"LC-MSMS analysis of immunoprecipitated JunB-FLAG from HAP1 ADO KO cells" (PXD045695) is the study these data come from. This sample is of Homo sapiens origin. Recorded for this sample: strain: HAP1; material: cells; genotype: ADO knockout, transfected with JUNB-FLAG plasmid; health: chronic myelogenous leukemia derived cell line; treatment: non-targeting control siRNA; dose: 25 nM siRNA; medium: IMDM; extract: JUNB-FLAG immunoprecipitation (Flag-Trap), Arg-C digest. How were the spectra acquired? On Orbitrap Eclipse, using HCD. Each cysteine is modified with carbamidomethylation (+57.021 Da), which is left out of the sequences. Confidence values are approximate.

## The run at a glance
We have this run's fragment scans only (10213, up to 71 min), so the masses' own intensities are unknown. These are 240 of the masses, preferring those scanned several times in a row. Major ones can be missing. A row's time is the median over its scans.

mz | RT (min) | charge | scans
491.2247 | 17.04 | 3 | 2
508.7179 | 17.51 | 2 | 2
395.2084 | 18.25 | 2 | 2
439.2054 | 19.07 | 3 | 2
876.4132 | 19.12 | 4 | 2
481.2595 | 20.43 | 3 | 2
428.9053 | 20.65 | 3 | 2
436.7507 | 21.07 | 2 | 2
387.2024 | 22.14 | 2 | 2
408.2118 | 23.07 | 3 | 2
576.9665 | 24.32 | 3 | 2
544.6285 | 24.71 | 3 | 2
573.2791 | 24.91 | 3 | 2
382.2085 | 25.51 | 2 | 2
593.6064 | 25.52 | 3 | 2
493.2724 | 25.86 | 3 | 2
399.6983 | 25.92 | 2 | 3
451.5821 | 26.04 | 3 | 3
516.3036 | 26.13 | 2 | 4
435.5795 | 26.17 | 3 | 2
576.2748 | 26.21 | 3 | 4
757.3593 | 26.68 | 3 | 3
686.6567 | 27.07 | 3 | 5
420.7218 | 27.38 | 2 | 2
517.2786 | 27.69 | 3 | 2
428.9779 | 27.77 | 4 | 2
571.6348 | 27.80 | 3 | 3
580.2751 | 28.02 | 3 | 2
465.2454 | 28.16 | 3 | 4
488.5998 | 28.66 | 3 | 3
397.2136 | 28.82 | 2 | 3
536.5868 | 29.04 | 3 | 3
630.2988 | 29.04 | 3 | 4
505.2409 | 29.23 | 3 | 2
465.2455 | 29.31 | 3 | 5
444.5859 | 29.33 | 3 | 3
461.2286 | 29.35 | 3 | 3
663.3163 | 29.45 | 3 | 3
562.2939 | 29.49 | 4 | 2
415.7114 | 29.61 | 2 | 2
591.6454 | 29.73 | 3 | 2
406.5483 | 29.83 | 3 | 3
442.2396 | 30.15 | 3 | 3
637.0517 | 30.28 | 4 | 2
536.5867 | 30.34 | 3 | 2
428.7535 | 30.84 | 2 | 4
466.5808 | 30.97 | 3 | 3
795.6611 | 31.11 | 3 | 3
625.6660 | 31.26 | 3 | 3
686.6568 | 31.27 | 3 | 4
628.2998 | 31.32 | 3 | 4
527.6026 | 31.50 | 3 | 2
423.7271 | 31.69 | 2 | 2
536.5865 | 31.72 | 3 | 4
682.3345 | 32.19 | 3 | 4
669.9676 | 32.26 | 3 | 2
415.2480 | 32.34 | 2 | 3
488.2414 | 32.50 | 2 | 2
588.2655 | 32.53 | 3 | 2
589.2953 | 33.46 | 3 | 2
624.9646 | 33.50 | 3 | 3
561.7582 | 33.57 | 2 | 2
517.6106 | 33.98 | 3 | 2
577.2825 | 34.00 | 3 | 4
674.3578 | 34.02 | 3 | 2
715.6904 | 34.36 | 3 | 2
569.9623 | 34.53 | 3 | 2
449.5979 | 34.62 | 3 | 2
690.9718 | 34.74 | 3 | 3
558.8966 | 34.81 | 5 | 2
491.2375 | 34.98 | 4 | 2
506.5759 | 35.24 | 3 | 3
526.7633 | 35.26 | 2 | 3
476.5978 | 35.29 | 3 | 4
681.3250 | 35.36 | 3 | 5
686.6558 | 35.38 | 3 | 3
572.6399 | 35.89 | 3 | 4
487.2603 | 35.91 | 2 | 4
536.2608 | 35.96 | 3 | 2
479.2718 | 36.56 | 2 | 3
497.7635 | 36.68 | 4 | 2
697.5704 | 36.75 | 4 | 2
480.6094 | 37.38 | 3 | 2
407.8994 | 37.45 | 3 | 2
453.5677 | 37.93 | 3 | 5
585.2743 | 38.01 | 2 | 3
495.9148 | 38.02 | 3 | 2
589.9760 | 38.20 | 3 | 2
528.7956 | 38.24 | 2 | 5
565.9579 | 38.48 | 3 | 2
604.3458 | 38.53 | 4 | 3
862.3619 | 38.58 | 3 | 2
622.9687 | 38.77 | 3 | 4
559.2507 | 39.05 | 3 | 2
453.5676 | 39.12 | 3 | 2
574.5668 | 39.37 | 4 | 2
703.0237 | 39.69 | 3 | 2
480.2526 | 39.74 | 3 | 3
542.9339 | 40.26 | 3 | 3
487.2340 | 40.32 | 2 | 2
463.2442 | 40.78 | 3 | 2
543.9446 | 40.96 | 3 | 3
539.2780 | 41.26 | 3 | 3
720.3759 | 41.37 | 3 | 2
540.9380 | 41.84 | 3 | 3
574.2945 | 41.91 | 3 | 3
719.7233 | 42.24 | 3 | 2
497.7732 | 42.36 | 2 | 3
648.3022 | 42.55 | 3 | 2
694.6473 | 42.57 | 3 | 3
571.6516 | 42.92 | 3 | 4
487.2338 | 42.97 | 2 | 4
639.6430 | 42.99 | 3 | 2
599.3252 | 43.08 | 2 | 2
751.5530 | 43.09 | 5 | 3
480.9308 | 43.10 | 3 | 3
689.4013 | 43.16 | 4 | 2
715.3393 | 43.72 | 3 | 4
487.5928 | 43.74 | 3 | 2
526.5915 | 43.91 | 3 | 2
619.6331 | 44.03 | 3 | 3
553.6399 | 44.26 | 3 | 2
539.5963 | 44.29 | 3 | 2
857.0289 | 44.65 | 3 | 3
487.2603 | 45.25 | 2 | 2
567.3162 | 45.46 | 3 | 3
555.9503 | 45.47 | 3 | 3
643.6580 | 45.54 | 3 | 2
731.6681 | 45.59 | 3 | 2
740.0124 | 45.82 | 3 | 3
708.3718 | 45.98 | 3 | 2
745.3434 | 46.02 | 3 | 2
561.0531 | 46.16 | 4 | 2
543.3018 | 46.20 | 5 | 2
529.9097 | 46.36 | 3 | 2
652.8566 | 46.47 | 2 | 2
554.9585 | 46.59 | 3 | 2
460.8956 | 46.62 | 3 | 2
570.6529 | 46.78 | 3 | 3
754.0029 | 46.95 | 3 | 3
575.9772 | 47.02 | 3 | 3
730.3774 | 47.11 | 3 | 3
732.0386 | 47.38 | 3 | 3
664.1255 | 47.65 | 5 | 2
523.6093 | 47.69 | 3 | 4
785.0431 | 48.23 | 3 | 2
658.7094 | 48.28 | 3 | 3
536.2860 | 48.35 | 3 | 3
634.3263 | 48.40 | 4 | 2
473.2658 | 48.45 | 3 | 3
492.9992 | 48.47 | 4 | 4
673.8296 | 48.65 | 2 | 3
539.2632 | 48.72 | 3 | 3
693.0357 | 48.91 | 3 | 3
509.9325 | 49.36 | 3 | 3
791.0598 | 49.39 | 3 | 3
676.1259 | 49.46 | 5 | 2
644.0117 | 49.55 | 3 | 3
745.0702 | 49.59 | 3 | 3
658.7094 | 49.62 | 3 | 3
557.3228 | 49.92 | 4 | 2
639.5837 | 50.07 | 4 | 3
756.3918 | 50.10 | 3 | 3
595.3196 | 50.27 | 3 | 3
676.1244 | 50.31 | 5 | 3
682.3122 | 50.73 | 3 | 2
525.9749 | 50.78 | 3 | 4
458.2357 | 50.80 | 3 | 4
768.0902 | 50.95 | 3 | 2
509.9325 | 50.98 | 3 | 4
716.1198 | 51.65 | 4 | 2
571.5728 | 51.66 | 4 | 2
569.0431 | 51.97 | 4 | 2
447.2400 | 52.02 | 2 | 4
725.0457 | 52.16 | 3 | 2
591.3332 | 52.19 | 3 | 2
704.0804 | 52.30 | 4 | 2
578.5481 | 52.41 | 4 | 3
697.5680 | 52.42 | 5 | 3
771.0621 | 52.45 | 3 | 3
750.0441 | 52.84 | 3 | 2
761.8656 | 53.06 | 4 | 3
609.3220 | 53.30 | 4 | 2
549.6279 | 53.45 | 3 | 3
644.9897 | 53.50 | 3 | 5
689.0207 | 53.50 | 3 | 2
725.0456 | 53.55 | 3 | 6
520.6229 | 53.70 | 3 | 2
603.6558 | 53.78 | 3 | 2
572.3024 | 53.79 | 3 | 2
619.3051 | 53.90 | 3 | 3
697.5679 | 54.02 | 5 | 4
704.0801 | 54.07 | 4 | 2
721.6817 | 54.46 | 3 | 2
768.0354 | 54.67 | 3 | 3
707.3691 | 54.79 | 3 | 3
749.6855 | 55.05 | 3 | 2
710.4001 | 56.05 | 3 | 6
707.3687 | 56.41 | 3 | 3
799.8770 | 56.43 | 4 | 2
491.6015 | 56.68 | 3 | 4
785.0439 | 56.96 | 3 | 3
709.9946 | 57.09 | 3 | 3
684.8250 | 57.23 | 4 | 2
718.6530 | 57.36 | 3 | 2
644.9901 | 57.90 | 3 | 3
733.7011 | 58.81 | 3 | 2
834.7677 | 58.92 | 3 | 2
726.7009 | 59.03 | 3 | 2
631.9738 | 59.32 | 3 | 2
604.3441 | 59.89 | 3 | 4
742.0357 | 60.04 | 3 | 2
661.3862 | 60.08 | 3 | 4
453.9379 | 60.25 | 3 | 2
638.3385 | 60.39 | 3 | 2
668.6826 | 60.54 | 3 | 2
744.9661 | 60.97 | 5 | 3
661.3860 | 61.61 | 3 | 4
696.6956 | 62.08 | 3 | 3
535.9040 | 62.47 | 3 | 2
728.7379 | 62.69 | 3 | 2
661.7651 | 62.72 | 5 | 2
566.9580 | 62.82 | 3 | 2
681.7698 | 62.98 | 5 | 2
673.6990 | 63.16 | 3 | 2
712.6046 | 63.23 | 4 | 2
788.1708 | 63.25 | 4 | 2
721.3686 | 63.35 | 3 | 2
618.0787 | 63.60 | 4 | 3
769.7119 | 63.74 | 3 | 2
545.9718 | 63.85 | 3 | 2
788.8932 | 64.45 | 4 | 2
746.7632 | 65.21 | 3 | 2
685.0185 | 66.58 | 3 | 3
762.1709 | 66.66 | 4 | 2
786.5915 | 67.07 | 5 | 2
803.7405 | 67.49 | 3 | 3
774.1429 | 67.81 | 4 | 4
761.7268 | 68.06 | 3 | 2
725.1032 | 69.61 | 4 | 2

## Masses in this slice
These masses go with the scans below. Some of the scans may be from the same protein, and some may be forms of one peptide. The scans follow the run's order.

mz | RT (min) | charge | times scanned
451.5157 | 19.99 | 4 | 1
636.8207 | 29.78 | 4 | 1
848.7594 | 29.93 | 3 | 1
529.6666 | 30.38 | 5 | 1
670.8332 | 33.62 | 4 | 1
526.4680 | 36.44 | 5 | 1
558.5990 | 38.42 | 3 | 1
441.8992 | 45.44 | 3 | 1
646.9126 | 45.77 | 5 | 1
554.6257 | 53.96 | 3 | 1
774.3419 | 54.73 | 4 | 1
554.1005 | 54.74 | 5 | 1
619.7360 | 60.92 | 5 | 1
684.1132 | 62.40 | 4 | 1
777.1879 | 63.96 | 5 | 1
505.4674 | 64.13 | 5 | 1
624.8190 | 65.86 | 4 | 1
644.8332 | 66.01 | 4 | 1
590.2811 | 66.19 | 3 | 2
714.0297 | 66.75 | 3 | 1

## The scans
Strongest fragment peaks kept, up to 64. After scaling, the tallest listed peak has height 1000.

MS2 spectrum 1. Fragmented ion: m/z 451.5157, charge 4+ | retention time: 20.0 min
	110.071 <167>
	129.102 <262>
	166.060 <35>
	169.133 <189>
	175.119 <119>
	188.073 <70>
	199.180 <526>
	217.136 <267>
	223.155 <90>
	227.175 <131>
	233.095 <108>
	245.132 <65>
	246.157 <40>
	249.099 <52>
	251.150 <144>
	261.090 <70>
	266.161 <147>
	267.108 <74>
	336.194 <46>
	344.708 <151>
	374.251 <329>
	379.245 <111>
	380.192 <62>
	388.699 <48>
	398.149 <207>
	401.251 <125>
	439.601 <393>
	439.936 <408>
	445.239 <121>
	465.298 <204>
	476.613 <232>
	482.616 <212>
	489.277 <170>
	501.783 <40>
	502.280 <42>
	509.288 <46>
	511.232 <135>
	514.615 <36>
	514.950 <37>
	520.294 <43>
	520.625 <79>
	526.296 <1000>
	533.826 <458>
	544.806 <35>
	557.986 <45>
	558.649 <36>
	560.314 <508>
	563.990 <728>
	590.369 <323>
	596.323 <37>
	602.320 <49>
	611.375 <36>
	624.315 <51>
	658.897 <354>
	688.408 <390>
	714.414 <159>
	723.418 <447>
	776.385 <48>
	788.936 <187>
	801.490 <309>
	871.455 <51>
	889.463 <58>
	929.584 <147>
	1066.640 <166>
Peak annotations: 110.071: immonium H, 175.119: y(1), 199.180: a(2), 217.136: LM-CO internal, 223.155: HI-CO internal, 227.175: b(2), 233.095: ME-CO internal, 245.132: LM internal, 246.157: y(2), 249.099: EH-H2O internal, 251.150: HI internal, 261.090: ME internal, 266.161: HK internal, 267.108: EH internal, 336.194: y(6)-NH3^2, 344.708: y(6)^2, 374.251: y(3), 379.245: IHK internal, 380.192: EHI internal, 398.149: MEH internal, 401.251: y(7)^2, 439.601: y(11)^3, 439.936: y(11)^3 iso1, 465.298: y(8)^2, 482.616: y(12)^3, 489.277: y(4), 501.783: b(8)^2, 502.280: b(8)^2 iso1, 511.232: LMEH internal, 526.296: y(13)^3, 533.826: y(9)^2, 560.314: y(5), 563.990: y(14)^3, 590.369: y(10)^2, 596.323: a(5), 624.315: b(5), 658.897: y(11)^2, 688.408: y(6), 714.414: y(12)-H2O^2, 723.418: y(12)^2, 788.936: y(13)^2, 801.490: y(7), 929.584: y(8), 1066.640: y(9)
Sequences that fit:
- ILMEHIHKLKADKAR (prob. 0.99)
Protein: Large ribosomal subunit protein eL19 (RPL19, P84098)

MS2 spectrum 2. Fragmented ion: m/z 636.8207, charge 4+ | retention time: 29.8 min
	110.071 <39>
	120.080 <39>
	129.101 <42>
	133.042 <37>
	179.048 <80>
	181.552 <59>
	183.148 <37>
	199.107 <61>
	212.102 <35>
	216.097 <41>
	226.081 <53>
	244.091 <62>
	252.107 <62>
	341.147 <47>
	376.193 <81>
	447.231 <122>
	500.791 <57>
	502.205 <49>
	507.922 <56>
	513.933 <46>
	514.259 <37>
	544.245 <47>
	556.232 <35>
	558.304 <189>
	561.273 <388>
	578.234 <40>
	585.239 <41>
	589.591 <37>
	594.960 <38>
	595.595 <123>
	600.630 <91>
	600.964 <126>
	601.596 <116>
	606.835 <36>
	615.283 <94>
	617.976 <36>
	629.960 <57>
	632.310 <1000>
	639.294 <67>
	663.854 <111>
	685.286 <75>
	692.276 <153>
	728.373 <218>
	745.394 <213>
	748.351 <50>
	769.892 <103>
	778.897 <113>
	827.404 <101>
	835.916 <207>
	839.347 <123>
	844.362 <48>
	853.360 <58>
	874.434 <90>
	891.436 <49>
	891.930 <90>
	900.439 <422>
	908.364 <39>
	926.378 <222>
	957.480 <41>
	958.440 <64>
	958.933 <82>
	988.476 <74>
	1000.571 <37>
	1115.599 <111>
Peak annotations: 133.042: a(1), 212.102: PN internal, 216.097: TN internal, 226.081: NE-H2O internal, 244.091: NE internal, 341.147: PNE internal, 376.193: y(3), 447.231: y(4), 500.791: b(8)^2, 544.245: y(5)-NH3, 556.232: PNETN internal, 558.304: b(9)^2, 561.273: y(5), 600.630: b(15)^3, 600.964: b(15)^3 iso1, 606.835: b(10)^2, 615.283: y(6)-NH3, 632.310: y(6), 663.854: b(11)^2, 728.373: b(12)^2, 745.394: y(7), 769.892: b(13)-H2O^2, 778.897: b(13)^2, 827.404: b(14)-NH3^2, 835.916: b(14)^2, 874.434: y(8), 891.436: b(15)-H2O^2, 891.930: b(15)-NH3^2, 900.439: b(15)^2, 988.476: y(9), 1000.571: b(8), 1115.599: b(9)
Sequences that fit:
- CGKKKVWLDPNETNEIANANSR (prob. 0.99)
Protein: Large ribosomal subunit protein eL19 (RPL19, P84098)

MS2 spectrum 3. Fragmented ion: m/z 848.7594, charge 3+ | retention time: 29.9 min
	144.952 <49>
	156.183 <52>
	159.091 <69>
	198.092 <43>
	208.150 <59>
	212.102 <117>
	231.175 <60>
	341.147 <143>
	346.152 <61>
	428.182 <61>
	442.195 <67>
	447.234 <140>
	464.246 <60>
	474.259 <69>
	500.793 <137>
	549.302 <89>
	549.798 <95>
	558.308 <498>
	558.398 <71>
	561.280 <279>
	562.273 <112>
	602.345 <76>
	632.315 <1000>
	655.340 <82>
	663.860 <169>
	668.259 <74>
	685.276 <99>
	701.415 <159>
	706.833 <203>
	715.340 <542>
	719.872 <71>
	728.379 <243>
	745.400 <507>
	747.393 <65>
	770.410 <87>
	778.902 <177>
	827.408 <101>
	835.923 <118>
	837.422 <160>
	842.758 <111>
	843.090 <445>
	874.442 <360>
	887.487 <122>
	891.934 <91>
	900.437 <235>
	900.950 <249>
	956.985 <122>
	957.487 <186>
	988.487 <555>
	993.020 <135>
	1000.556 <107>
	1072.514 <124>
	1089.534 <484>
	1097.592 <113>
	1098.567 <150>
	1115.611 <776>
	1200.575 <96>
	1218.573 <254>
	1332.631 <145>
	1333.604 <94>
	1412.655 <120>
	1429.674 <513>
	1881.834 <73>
The same neutral mass as scan 2, in a different charge state and at about the same time. The peaks in common include scan 2's b(14)^2, b(15)^2, y(4), y(5), y(6), y(7), y(8) and y(9).
Peak annotations: 159.091: immonium W, 212.102: PN internal, 341.147: PNE internal, 346.152: b(3), 442.195: PNET internal, 447.234: y(4), 500.793: b(8)^2, 549.302: b(9)-H2O^2, 549.798: b(9)-NH3^2, 558.308: b(9)^2, 561.280: y(5), 602.345: b(5), 632.315: y(6), 655.340: b(11)-NH3^2, 663.860: b(11)^2, 701.415: b(6), 706.833: y(13)-NH3^2, 715.340: y(13)^2, 719.872: b(12)-NH3^2, 728.379: b(12)^2, 745.400: y(7), 778.902: b(13)^2, 827.408: b(14)-NH3^2, 835.923: b(14)^2, 842.758: precursor-H2O^3, 843.090: precursor-NH3^3, 874.442: y(8), 891.934: b(15)-NH3^2, 900.437: b(15)^2, 956.985: b(16)^2, 957.487: b(16)^2 iso1, 988.487: y(9), 1072.514: y(10)-NH3, 1089.534: y(10), 1097.592: b(9)-H2O, 1115.611: b(9), 1200.575: y(11)-H2O, 1218.573: y(11), 1332.631: y(12), 1412.655: y(13)-NH3, 1429.674: y(13)
Sequences that fit:
- CGKKKVWLDPNETNEIANANSR (prob. 0.99)
Protein: Large ribosomal subunit protein eL19 (RPL19, P84098)

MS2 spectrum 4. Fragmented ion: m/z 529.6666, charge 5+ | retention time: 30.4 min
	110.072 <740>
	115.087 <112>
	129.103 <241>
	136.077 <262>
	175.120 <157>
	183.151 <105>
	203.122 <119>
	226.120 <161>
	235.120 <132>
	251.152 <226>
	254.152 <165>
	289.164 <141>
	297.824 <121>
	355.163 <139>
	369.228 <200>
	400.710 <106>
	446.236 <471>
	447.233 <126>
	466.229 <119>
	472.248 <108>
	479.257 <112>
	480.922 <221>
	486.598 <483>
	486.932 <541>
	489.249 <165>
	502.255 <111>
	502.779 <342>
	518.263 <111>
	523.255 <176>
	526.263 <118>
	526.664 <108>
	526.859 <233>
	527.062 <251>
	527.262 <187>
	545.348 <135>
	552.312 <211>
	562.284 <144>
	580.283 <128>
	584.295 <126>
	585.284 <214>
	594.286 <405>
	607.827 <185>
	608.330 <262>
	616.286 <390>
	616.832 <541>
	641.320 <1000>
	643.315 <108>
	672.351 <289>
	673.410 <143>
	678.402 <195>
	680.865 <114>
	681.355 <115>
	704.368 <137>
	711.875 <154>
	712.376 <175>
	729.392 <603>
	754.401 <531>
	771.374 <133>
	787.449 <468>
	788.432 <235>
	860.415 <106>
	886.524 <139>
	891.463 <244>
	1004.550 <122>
Peak annotations: 110.072: immonium H, 136.077: immonium Y, 175.120: y(1), 226.120: PQ internal, 235.120: b(2), 251.152: LH internal, 289.164: y(2), 297.824: y(8)^3, 355.163: EPQ internal, 446.236: y(8)^2, 486.598: y(13)^3, 486.932: y(13)^3 iso1, 502.779: y(9)^2, 526.263: precursor-NH3^5, 552.312: y(10)^2, 584.295: y(5), 585.284: b(10)-H2O^2, 594.286: b(10)^2, 607.827: y(11)-H2O^2, 608.330: y(11)-H2O^2 iso1, 616.832: y(11)^2, 641.320: y(6), 672.351: y(12)-NH3^2, 680.865: y(12)^2, 729.392: y(13)^2, 754.401: y(7), 891.463: y(8), 1004.550: y(9)
Sequences that fit:
- HPYKM[+15.9949]NLASEPQEVLHIGSAHNR (prob. 0.99)
Protein: PDZ and LIM domain protein 1 (PDLIM1, O00151)

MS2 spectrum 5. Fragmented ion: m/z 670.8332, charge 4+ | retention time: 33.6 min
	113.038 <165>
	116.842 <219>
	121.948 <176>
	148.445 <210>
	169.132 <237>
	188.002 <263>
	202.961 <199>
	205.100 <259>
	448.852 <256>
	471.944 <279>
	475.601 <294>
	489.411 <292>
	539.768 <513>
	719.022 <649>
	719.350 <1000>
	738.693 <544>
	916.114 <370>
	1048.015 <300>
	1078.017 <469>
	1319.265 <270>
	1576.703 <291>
Peak annotations: nothing assigned
Sequences that fit: no reliable match

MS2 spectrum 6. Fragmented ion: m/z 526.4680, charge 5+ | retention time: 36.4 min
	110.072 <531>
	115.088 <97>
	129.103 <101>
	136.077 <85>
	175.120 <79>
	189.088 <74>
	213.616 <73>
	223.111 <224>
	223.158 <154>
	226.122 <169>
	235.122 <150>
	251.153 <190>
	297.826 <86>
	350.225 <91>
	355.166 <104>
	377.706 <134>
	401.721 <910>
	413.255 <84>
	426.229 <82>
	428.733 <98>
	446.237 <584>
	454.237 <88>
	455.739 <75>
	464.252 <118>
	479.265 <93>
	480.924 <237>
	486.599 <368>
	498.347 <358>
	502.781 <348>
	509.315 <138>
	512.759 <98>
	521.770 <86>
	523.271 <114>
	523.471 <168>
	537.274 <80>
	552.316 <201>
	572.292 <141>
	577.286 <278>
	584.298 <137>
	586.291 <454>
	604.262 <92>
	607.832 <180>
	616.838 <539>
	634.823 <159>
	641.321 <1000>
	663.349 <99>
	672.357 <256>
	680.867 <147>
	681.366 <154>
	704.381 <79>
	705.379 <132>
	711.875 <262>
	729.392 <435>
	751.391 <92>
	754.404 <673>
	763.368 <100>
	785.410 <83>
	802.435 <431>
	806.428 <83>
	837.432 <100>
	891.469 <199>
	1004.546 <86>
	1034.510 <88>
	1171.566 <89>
Compared with scan 4, the neutral mass is about 15.99 Da lighter. The peaks in common include scan 4's y(8)^3, y(9), y(9)^2, y(10)^2, y(11)^2, y(12)^2, y(13)^2 and y(13)^3. Shifted by that mass, divided by the ion's charge: scan 4's b(10)^2 to 586.291.
Peak annotations: 110.072: immonium H, 136.077: immonium Y, 175.120: y(1), 213.616: y(3)^2, 223.158: LH-CO internal, 226.122: PQ internal, 235.122: b(2), 251.153: LH internal, 297.826: y(8)^3, 350.225: VLH internal, 355.166: EPQ internal, 377.706: y(7)^2, 426.229: y(3), 446.237: y(8)^2, 454.237: PQEV internal, 479.265: EVLH internal, 486.599: y(13)^3, 502.781: y(9)^2, 512.759: b(9)-H2O^2, 521.770: b(9)^2, 552.316: y(10)^2, 577.286: b(10)-H2O^2, 584.298: y(5), 586.291: b(10)^2, 607.832: y(11)-H2O^2, 616.838: y(11)^2, 634.823: b(11)^2, 641.321: y(6), 663.349: b(17)^3, 672.357: y(12)-NH3^2, 680.867: y(12)^2, 681.366: y(12)^2 iso1, 704.381: PQEVLH internal, 729.392: y(13)^2, 754.404: y(7), 763.368: b(13)^2, 785.410: y(14)-NH3^2, 837.432: y(15)^2, 891.469: y(8), 1004.546: y(9), 1171.566: b(10)
Sequences that fit:
- HPYKMNLASEPQEVLHIGSAHNR (prob. 0.99)
Protein: PDZ and LIM domain protein 1 (PDLIM1, O00151)

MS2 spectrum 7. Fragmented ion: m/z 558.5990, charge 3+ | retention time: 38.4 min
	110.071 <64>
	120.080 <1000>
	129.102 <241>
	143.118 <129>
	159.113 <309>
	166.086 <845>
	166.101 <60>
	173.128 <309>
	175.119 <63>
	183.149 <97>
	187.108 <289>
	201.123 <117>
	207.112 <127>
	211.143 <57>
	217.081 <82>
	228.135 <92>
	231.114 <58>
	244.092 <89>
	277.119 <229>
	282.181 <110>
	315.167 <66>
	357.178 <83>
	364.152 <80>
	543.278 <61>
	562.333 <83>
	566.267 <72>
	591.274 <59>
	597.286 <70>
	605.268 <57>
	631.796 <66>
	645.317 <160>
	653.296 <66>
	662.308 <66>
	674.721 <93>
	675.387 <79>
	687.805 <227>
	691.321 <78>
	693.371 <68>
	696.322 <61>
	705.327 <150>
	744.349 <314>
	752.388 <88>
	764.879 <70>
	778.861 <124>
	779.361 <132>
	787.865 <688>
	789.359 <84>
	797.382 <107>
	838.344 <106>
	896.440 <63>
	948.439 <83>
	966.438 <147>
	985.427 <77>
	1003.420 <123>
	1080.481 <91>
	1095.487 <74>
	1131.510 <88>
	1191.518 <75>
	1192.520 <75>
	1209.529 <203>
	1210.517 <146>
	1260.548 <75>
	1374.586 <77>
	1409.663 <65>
Peak annotations: 120.080: immonium F, 159.113: a(2), 166.086: y(1), 173.128: SI-CO internal, 187.108: b(2), 201.123: SI internal, 217.081: SE internal, 228.135: IN internal, 244.092: NE internal, 277.119: y(2)-H2O, 282.181: b(3)-H2O, 315.167: SIN internal, 357.178: INE internal, 364.152: y(3)-H2O, 543.278: b(5), 566.267: y(9)^2, 687.805: y(11)^2, 744.349: y(12)^2, 778.861: y(13)-H2O^2, 779.361: y(13)-NH3^2, 787.865: y(13)^2, 985.427: y(8)-H2O, 1003.420: y(8), 1131.510: y(9), 1260.548: y(10), 1374.586: y(11)
Sequences that fit:
- VSINEKCGKEFSEF (prob. 0.98)
Protein: cAMP-dependent protein kinase catalytic subunit alpha (PRKACA, P17612)

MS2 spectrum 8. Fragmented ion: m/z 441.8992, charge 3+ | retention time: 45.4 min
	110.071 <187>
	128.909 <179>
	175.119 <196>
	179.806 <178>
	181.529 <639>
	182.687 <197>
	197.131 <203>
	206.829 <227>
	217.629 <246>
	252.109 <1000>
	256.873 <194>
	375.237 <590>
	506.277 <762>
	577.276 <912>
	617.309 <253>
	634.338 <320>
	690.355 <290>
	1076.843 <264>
Peak annotations: 110.071: immonium H, 175.119: y(1), 252.109: b(2), 375.237: y(3), 506.277: y(4), 577.276: b(5), 617.309: y(5)-NH3, 634.338: y(5), 690.355: b(6)
Sequences that fit:
- HNPLDIQMLSR (prob. 0.99)
Protein: DNA polymerase subunit gamma-1 (POLG, P54098)

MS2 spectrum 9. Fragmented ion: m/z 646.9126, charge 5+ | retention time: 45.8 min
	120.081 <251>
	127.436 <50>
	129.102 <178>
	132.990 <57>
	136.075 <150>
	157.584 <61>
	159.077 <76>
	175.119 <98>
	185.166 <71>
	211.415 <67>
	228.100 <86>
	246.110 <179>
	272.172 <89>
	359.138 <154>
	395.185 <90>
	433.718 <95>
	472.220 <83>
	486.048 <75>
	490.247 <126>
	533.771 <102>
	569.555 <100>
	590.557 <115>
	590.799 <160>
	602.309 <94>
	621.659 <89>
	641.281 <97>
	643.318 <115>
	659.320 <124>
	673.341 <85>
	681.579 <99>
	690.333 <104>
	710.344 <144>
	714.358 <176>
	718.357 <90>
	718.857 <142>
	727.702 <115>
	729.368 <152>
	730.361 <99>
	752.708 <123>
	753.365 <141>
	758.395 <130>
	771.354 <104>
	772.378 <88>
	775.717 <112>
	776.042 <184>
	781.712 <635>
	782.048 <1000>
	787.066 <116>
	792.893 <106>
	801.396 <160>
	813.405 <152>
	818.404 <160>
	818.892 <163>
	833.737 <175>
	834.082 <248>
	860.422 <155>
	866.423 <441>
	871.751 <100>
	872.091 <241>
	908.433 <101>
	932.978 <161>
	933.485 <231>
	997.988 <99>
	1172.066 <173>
Peak annotations: 120.081: immonium F, 159.077: b(2), 175.119: y(1), 228.100: b(3)-H2O, 246.110: b(3), 272.172: y(2), 359.138: b(4)-H2O, 433.718: y(7)^2, 472.220: b(5)-H2O, 533.771: y(9)^2, 602.309: y(10)^2, 643.318: precursor-H2O^5, 659.320: y(11)-NH3^2, 714.358: y(18)^3, 718.357: y(12)^2, 718.857: y(12)^2 iso1, 729.368: y(6), 752.708: y(19)^3, 771.354: b(8)-H2O, 781.712: y(20)^3, 782.048: y(20)^3 iso1, 818.404: y(14)^2, 833.737: y(22)^3, 866.423: y(7), 871.751: y(23)^3, 872.091: y(23)^3 iso1, 932.978: y(16)^2, 933.485: y(16)^2 iso1, 1172.066: y(20)^2
Sequences that fit:
- TGSMLQNGVSDFETKSLTMHSIHNSQQPR (prob. 0.99)
Protein: Spermatogenesis-associated serine-rich protein 2 (SPATS2, Q86XZ4)

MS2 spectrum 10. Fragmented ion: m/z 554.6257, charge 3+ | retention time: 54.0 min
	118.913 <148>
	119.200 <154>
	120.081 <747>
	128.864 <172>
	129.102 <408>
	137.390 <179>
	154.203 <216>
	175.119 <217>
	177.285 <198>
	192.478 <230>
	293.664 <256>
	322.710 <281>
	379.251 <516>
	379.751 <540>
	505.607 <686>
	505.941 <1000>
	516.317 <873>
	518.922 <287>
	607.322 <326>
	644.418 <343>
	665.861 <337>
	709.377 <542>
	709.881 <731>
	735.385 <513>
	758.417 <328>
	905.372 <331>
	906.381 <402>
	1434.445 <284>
Peak annotations: 120.081: immonium F, 175.119: y(1), 322.710: y(5)^2, 379.251: y(6)^2, 505.607: y(13)^3, 505.941: y(13)^3 iso1, 516.317: y(4), 644.418: y(5), 665.861: y(11)^2, 709.377: y(12)^2, 709.881: y(12)^2 iso1, 735.385: b(13)-H2O^2, 905.372: b(8)
Sequences that fit:
- FPSHFSSDLKDLLR (prob. 0.90)
Protein: cAMP-dependent protein kinase catalytic subunit alpha (PRKACA, P17612) (or a close relative)

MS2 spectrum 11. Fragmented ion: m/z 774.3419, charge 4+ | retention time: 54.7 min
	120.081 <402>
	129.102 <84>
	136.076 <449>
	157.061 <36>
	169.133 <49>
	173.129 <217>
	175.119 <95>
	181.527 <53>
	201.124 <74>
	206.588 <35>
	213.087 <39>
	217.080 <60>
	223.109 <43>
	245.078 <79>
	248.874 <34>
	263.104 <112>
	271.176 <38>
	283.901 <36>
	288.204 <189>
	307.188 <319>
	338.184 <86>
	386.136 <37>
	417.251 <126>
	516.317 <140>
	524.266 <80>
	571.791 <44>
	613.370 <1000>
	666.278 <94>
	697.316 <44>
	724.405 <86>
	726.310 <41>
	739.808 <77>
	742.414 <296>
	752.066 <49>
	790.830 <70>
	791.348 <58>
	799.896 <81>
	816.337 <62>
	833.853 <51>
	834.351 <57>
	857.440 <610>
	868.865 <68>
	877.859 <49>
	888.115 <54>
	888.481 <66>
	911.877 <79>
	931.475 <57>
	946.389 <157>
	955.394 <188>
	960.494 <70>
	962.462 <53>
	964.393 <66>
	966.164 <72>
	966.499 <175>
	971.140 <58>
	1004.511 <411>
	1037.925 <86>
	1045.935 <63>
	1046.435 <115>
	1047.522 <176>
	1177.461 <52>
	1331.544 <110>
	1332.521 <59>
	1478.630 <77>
Peak annotations: 120.081: immonium F, 129.102: b(2)^2, 136.076: immonium Y, 175.119: y(1), 245.078: DE internal, 263.104: FD internal, 271.176: y(2)-NH3, 288.204: y(2), 307.188: y(5)^2, 417.251: y(3), 516.317: y(4), 613.370: y(5), 666.278: b(11)^2, 724.405: y(6)-H2O, 739.808: b(12)^2, 742.414: y(6), 833.853: b(14)^2, 834.351: b(14)^2 iso1, 857.440: y(7), 868.865: b(15)-NH3^2, 911.877: b(16)-H2O^2, 955.394: b(17)-H2O^2, 964.393: b(17)^2, 1004.511: y(8), 1045.935: b(18)^2, 1046.435: b(18)^2 iso1, 1331.544: b(11), 1478.630: b(12)
Sequences that fit:
- KKYNDDSDDSYFTSSSSYFDEPVELR (prob. 0.99)
Protein: ADP-ribosylation factor GTPase-activating protein 3 (ARFGAP3, Q9NP61)

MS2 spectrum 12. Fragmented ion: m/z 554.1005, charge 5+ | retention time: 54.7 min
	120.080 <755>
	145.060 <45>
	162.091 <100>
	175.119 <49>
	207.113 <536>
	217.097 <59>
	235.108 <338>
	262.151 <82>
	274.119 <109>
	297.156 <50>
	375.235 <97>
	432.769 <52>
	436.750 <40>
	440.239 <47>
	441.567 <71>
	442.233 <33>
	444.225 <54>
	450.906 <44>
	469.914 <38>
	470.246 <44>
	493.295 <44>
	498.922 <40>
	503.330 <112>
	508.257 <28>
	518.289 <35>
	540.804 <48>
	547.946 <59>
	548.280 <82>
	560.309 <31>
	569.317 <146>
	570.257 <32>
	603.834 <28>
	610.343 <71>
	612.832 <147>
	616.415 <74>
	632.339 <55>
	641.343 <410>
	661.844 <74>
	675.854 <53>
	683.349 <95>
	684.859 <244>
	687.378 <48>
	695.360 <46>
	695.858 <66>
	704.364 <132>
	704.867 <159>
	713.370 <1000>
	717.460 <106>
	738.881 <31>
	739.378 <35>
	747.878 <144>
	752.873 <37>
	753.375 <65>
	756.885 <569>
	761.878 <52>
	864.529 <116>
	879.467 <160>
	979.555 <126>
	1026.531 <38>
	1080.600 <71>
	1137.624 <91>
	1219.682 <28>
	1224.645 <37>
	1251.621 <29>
Peak annotations: 120.080: immonium F, 175.119: y(1), 207.113: a(2), 217.097: b(2)-H2O, 235.108: b(2), 297.156: PAQ internal, 440.239: y(7)^2, 441.567: y(11)^3, 444.225: PAQF internal, 518.289: b(9)^2, 570.257: y(4), 610.343: b(11)^2, 661.844: y(11)^2, 683.349: y(5), 687.378: b(13)^2, 879.467: y(7), 1026.531: y(8), 1080.600: y(20)-H2O^2, 1219.682: b(11)
Sequences that fit:
- FSPKEHPVLALPGAPAQFPVLEEHR (prob. 0.90)
Protein: GDP-fucose protein O-fucosyltransferase 1 (POFUT1, Q9H488)

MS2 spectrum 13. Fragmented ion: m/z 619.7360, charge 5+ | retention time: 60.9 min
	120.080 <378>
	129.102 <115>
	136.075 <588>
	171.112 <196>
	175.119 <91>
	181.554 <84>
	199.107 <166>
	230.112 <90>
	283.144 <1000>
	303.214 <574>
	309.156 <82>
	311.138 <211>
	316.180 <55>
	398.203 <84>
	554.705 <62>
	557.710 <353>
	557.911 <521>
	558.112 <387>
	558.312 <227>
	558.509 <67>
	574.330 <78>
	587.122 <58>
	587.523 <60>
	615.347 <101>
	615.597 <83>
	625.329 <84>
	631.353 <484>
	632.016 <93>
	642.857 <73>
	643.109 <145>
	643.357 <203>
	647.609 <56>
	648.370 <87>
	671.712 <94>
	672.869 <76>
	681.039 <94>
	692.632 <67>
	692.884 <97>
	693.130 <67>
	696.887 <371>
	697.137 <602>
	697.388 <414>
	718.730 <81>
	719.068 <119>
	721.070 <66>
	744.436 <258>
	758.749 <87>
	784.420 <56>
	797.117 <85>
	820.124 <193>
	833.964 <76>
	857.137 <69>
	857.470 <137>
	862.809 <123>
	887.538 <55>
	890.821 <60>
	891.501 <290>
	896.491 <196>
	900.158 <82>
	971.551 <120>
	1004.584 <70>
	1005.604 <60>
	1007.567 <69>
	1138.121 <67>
Peak annotations: nothing assigned
Sequences that fit: unknown

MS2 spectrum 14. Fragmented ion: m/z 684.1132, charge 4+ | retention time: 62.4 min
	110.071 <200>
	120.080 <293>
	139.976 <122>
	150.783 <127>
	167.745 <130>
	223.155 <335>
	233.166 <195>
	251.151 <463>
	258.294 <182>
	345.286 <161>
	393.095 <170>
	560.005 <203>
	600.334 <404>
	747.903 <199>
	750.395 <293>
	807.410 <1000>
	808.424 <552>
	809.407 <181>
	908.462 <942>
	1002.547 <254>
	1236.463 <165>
Peak annotations: 110.071: immonium H, 120.080: immonium F, 223.155: a(2), 251.151: b(2), 747.903: b(12)^2, 750.395: y(8), 807.410: y(9), 908.462: y(10)
Sequences that fit:
- HLFCPDLLRDKVAFITGGGSGIGFR (prob. 0.60)
- something unlisted (prob. 0.40)
Protein: Peroxisomal 2,4-dienoyl-CoA reductase [(3E)-enoyl-CoA-producing] (DECR2, Q9NUI1), if the peptide is right

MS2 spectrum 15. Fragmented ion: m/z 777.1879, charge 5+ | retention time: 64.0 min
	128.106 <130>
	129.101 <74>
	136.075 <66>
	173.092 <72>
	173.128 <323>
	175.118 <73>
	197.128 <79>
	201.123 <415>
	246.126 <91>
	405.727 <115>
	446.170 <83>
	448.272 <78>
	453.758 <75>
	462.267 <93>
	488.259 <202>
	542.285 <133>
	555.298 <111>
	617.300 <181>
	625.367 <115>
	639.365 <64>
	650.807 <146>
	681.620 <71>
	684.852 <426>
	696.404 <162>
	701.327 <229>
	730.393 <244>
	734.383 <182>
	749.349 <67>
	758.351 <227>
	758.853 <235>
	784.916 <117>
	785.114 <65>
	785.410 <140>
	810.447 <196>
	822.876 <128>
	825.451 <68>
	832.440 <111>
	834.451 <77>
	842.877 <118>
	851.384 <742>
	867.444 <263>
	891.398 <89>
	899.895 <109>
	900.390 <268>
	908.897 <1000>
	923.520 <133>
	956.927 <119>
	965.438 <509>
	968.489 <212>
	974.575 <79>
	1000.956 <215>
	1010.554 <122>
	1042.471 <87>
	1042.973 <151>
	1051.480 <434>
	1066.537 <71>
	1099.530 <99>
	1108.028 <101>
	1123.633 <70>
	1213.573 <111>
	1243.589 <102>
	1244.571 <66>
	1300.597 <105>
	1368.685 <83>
Peak annotations: 173.092: TA internal, 173.128: a(2), 175.118: y(1), 201.123: b(2), 446.170: CIGD internal, 488.259: y(4), 617.300: y(5), 650.807: y(11)^2, 701.327: y(12)^2, 730.393: y(6), 749.349: y(13)-H2O^2, 758.351: y(13)^2, 758.853: y(13)^2 iso1, 784.916: b(16)^2, 822.876: y(14)^2, 825.451: b(17)-H2O^2, 834.451: b(17)^2, 842.877: y(15)-NH3^2, 851.384: y(15)^2, 867.444: y(7), 899.895: y(16)-H2O^2, 900.390: y(16)-NH3^2, 908.897: y(16)^2, 956.927: y(17)-NH3^2, 965.438: y(17)^2, 968.489: y(8), 1000.956: y(18)^2, 1010.554: b(11), 1042.471: y(19)-H2O^2, 1042.973: y(19)-NH3^2, 1051.480: y(19)^2, 1099.530: y(9), 1108.028: y(20)^2, 1123.633: b(12), 1213.573: y(10), 1243.589: y(23)^2, 1300.597: y(11)
Sequences that fit:
- VTPGSKAALANLCIGDVITAIDGENTSNMTHLEAQNR (prob. 0.99)
Protein: PDZ and LIM domain protein 1 (PDLIM1, O00151)

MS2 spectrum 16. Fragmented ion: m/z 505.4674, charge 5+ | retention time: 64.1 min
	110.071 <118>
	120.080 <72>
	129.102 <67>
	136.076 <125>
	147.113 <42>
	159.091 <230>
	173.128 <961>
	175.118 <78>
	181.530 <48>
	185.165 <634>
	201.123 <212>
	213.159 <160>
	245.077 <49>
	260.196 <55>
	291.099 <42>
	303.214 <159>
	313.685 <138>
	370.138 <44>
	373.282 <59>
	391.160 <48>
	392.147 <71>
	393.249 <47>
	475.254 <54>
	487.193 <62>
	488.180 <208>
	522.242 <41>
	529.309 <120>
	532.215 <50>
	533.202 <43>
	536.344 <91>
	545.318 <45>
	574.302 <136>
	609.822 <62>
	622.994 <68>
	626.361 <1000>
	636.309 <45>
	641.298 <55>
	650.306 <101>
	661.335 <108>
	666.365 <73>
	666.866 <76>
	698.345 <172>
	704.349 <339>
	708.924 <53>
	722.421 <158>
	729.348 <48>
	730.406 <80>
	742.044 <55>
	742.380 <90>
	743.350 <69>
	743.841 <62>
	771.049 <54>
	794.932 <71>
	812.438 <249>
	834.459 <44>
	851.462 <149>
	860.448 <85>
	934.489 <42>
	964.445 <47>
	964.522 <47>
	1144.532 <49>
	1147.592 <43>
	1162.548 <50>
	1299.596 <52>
Peak annotations: 110.071: immonium H, 120.080: immonium F, 159.091: immonium W, 173.128: IS-CO internal, 175.118: y(1), 185.165: a(2), 201.123: IS internal, 213.159: b(2), 245.077: ED internal, 303.214: y(2), 313.685: y(5)^2, 392.147: EDF internal, 475.254: y(7)^2, 522.242: PTHW internal, 529.309: y(4), 574.302: y(9)^2, 609.822: y(10)^2, 622.994: y(15)^3, 626.361: y(5), 661.335: y(16)^3, 666.365: y(11)^2, 666.866: y(11)^2 iso1, 704.349: y(17)^3, 730.406: y(12)^2, 742.044: y(18)^3, 742.380: y(18)^3 iso1, 771.049: y(19)^3, 794.932: y(13)^2, 812.438: y(6), 860.448: y(14)^2, 1147.592: y(9)
Sequences that fit:
- VISLEDFMEKLAPTHWPPEKR (prob. 0.99)
Protein: GDP-fucose protein O-fucosyltransferase 1 (POFUT1, Q9H488)

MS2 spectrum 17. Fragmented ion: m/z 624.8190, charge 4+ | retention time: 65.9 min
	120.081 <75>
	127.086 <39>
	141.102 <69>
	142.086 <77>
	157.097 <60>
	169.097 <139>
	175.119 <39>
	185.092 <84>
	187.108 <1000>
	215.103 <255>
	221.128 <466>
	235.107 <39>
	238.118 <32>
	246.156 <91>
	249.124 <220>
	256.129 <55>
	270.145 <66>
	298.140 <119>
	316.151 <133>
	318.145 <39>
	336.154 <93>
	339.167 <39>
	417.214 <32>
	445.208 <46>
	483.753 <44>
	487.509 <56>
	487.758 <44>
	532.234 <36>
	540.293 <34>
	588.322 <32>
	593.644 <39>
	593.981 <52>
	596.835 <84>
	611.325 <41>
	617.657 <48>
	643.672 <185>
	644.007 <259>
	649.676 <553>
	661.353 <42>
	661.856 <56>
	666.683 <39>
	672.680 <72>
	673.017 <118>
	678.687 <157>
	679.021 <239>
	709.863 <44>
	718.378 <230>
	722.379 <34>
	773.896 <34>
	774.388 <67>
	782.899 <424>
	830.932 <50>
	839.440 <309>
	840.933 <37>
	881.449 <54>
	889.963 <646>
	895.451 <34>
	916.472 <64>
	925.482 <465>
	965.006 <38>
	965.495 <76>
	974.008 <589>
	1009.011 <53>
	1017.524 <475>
Peak annotations: 120.081: immonium F, 141.102: PA-CO internal, 157.097: SP-CO internal, 169.097: PA internal, 175.119: y(1), 185.092: SP internal, 187.108: a(2), 215.103: b(2), 221.128: TF-CO internal, 235.107: FS internal, 238.118: SPA-H2O internal, 246.156: y(2), 249.124: TF internal, 256.129: SPA internal, 270.145: PAT internal, 298.140: b(3)-H2O, 316.151: b(3), 318.145: TFS-H2O internal, 336.154: TFS internal, 445.208: b(4)-H2O, 483.753: y(7)^2, 540.293: y(8)^2, 588.322: y(9)-NH3^2, 593.644: y(14)^3, 593.981: y(14)^3 iso1, 596.835: y(9)^2, 649.676: y(16)^3, 661.353: y(10)^2, 661.856: y(10)^2 iso1, 678.687: y(17)^3, 679.021: y(17)^3 iso1, 709.863: y(11)-NH3^2, 718.378: y(11)^2, 773.896: y(12)-H2O^2, 774.388: y(12)-NH3^2, 782.899: y(12)^2, 830.932: y(13)-NH3^2, 839.440: y(13)^2, 881.449: y(14)-NH3^2, 889.963: y(14)^2, 916.472: y(15)-H2O^2, 925.482: y(15)^2, 965.006: y(16)-H2O^2, 965.495: y(16)-NH3^2, 974.008: y(16)^2, 1009.011: y(17)-NH3^2, 1017.524: y(17)^2
Sequences that fit:
- DVTFSPATIENELIKFCREAR (prob. 0.99)
Protein: Mesencephalic astrocyte-derived neurotrophic factor (MANF, P55145)

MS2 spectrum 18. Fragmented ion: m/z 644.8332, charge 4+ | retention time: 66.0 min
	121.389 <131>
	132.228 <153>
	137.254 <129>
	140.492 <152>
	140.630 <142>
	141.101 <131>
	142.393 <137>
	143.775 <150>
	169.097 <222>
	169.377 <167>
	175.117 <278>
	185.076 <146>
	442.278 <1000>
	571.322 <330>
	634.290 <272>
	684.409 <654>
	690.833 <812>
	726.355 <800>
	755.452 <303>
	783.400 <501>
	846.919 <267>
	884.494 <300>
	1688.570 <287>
Peak annotations: 141.101: a(2), 169.097: b(2), 175.117: y(1), 442.278: y(4), 571.322: y(5), 634.290: b(12)^2, 684.409: y(6), 690.833: b(13)^2, 726.355: b(14)^2, 755.452: y(7), 846.919: b(16)^2, 884.494: y(8)
Sequences that fit:
- APPGGCEERELALALQEALEPAVR (prob. 0.90)
Protein: Exosome complex component MTR3 (EXOSC6, Q5RKV6)

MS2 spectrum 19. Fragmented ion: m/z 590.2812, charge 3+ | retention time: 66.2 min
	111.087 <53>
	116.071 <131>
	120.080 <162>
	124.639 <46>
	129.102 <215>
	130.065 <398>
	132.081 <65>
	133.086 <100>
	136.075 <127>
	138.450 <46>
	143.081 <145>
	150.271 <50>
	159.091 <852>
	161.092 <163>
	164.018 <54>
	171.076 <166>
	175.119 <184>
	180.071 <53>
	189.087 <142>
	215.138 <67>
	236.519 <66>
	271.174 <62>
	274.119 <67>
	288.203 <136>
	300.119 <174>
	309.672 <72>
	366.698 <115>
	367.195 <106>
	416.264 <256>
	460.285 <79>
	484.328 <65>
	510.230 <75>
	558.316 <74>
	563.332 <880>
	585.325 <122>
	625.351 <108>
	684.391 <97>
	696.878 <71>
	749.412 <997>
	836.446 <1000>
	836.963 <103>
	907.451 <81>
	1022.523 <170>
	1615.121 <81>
Peak annotations: 120.080: immonium F, 159.091: immonium W, 161.092: a(2), 171.076: b(2)-H2O, 175.119: y(1), 189.087: b(2), 271.174: y(2)-NH3, 274.119: WS internal, 288.203: y(2), 300.119: b(3)-H2O, 366.698: y(5)-NH3^2, 416.264: y(3), 563.332: y(4), 749.412: y(5), 836.446: y(6), 1022.523: y(7)
Sequences that fit:
- STELDSNWSWFQLR (prob. 0.99)
Protein: ADP-ribosylation factor GTPase-activating protein 3 (ARFGAP3, Q9NP61)

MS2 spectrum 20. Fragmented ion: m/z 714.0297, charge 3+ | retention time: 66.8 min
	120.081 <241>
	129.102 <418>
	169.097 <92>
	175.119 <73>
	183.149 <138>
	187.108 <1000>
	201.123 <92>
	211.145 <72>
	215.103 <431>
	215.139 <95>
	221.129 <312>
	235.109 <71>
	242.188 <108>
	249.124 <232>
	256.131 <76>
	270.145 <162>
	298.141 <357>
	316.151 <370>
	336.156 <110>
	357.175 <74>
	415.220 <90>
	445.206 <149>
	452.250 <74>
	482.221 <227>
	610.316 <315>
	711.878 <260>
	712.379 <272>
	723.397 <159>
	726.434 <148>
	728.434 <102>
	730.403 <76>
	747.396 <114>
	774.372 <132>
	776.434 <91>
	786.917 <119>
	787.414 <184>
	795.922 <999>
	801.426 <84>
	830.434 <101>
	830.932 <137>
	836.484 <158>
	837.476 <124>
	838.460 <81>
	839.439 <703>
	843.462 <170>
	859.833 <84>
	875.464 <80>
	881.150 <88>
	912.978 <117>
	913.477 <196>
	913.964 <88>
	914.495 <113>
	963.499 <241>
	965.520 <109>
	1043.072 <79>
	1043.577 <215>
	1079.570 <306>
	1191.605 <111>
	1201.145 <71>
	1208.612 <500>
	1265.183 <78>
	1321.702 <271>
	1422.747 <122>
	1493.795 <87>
Compared with scan 17, this peptide measures about 356.18 Da lighter. The peaks in common include that scan's b(2), b(3) and y(1). Moved by the same mass, divided by the ion's charge: that scan's y(14)^2 to 711.878 (y(11)^2 here), y(15)^2 to 747.396 (y(12)^2 here), y(16)^2 to 795.922 (y(13)^2 here), y(17)^2 to 839.439 (y(14)^2 here).
Peak annotations: 120.081: immonium F, 169.097: PA internal, 175.119: y(1), 187.108: a(2), 201.123: VT internal, 215.103: b(2), 215.139: TI internal, 221.129: TF-CO internal, 235.109: FS internal, 242.188: IK internal, 249.124: TF internal, 256.131: SPA internal, 270.145: PAT internal, 298.141: b(3)-H2O, 316.151: b(3), 336.156: TFS internal, 415.220: ATIE internal, 445.206: b(4)-H2O, 482.221: y(3), 610.316: y(4), 711.878: y(11)^2, 712.379: y(11)^2 iso1, 723.397: y(5), 747.396: y(12)^2, 786.917: y(13)-H2O^2, 787.414: y(13)-NH3^2, 795.922: y(13)^2, 830.434: y(14)-H2O^2, 830.932: y(14)-NH3^2, 836.484: y(6), 839.439: y(14)^2, 912.978: y(15)^2, 913.477: y(15)^2 iso1, 963.499: y(16)^2, 965.520: y(7), 1079.570: y(8), 1208.612: y(9), 1321.702: y(10), 1422.747: y(11), 1493.795: y(12)
Sequences that fit:
- DVTFSPATIENELIKFCR (prob. 0.99)
Protein: Mesencephalic astrocyte-derived neurotrophic factor (MANF, P55145)

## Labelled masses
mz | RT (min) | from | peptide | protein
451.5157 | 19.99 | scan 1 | ILMEHIHKLKADKAR | RPL19
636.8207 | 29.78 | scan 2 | CGKKKVWLDPNETNEIANANSR | RPL19
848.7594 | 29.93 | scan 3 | CGKKKVWLDPNETNEIANANSR | RPL19
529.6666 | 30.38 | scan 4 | HPYKM[+15.9949]NLASEPQEVLHIGSAHNR | PDLIM1
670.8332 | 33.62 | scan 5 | no label | -
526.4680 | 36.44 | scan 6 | HPYKMNLASEPQEVLHIGSAHNR | PDLIM1
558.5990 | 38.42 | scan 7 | VSINEKCGKEFSEF | PRKACA
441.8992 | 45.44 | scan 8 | HNPLDIQMLSR | POLG
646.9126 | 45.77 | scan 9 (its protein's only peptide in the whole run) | TGSMLQNGVSDFETKSLTMHSIHNSQQPR | SPATS2 (rests on one peptide)
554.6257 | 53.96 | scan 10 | FPSHFSSDLKDLLR | PRKACA (or a close relative)
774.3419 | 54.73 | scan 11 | KKYNDDSDDSYFTSSSSYFDEPVELR | ARFGAP3
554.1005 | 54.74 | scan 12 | FSPKEHPVLALPGAPAQFPVLEEHR | POFUT1
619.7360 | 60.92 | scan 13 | no label | -
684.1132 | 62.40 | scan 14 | HLFCPDLLRDKVAFITGGGSGIGFR (uncertain) | DECR2, if the peptide is right
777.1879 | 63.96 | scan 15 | VTPGSKAALANLCIGDVITAIDGENTSNMTHLEAQNR | PDLIM1
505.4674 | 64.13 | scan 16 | VISLEDFMEKLAPTHWPPEKR | POFUT1
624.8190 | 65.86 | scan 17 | DVTFSPATIENELIKFCREAR | MANF
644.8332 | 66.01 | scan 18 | APPGGCEERELALALQEALEPAVR | EXOSC6
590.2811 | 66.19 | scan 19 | STELDSNWSWFQLR | ARFGAP3
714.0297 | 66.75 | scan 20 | DVTFSPATIENELIKFCR | MANF

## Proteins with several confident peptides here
- Scans 1, 2 and 3: 2 peptides of Large ribosomal subunit protein eL19 (RPL19, P84098). These scans cover residues 17-38 and 137-151 of its 196 residues.
- Scans 4, 6 and 15: 2 peptides of PDZ and LIM domain protein 1 (PDLIM1, O00151). These scans cover residues 33-69 and 100-122 of its 329 residues.
- Scans 7 and 10: 2 peptides of cAMP-dependent protein kinase catalytic subunit alpha (PRKACA, P17612). These scans cover residues 258-271 and 338-351 of its 351 residues. 1 of the peptides could also come from a close relative.
- Scans 11 and 19: 2 peptides of ADP-ribosylation factor GTPase-activating protein 3 (ARFGAP3, Q9NP61). These scans cover residues 64-77 and 339-364 of its 516 residues.
- Scans 12 and 16: 2 peptides of GDP-fucose protein O-fucosyltransferase 1 (POFUT1, Q9H488). These scans cover residues 102-122 and 182-206 of its 388 residues.
- Scans 17 and 20: 2 peptides of Mesencephalic astrocyte-derived neurotrophic factor (MANF, P55145). These scans cover residues 48-68 of its 182 residues.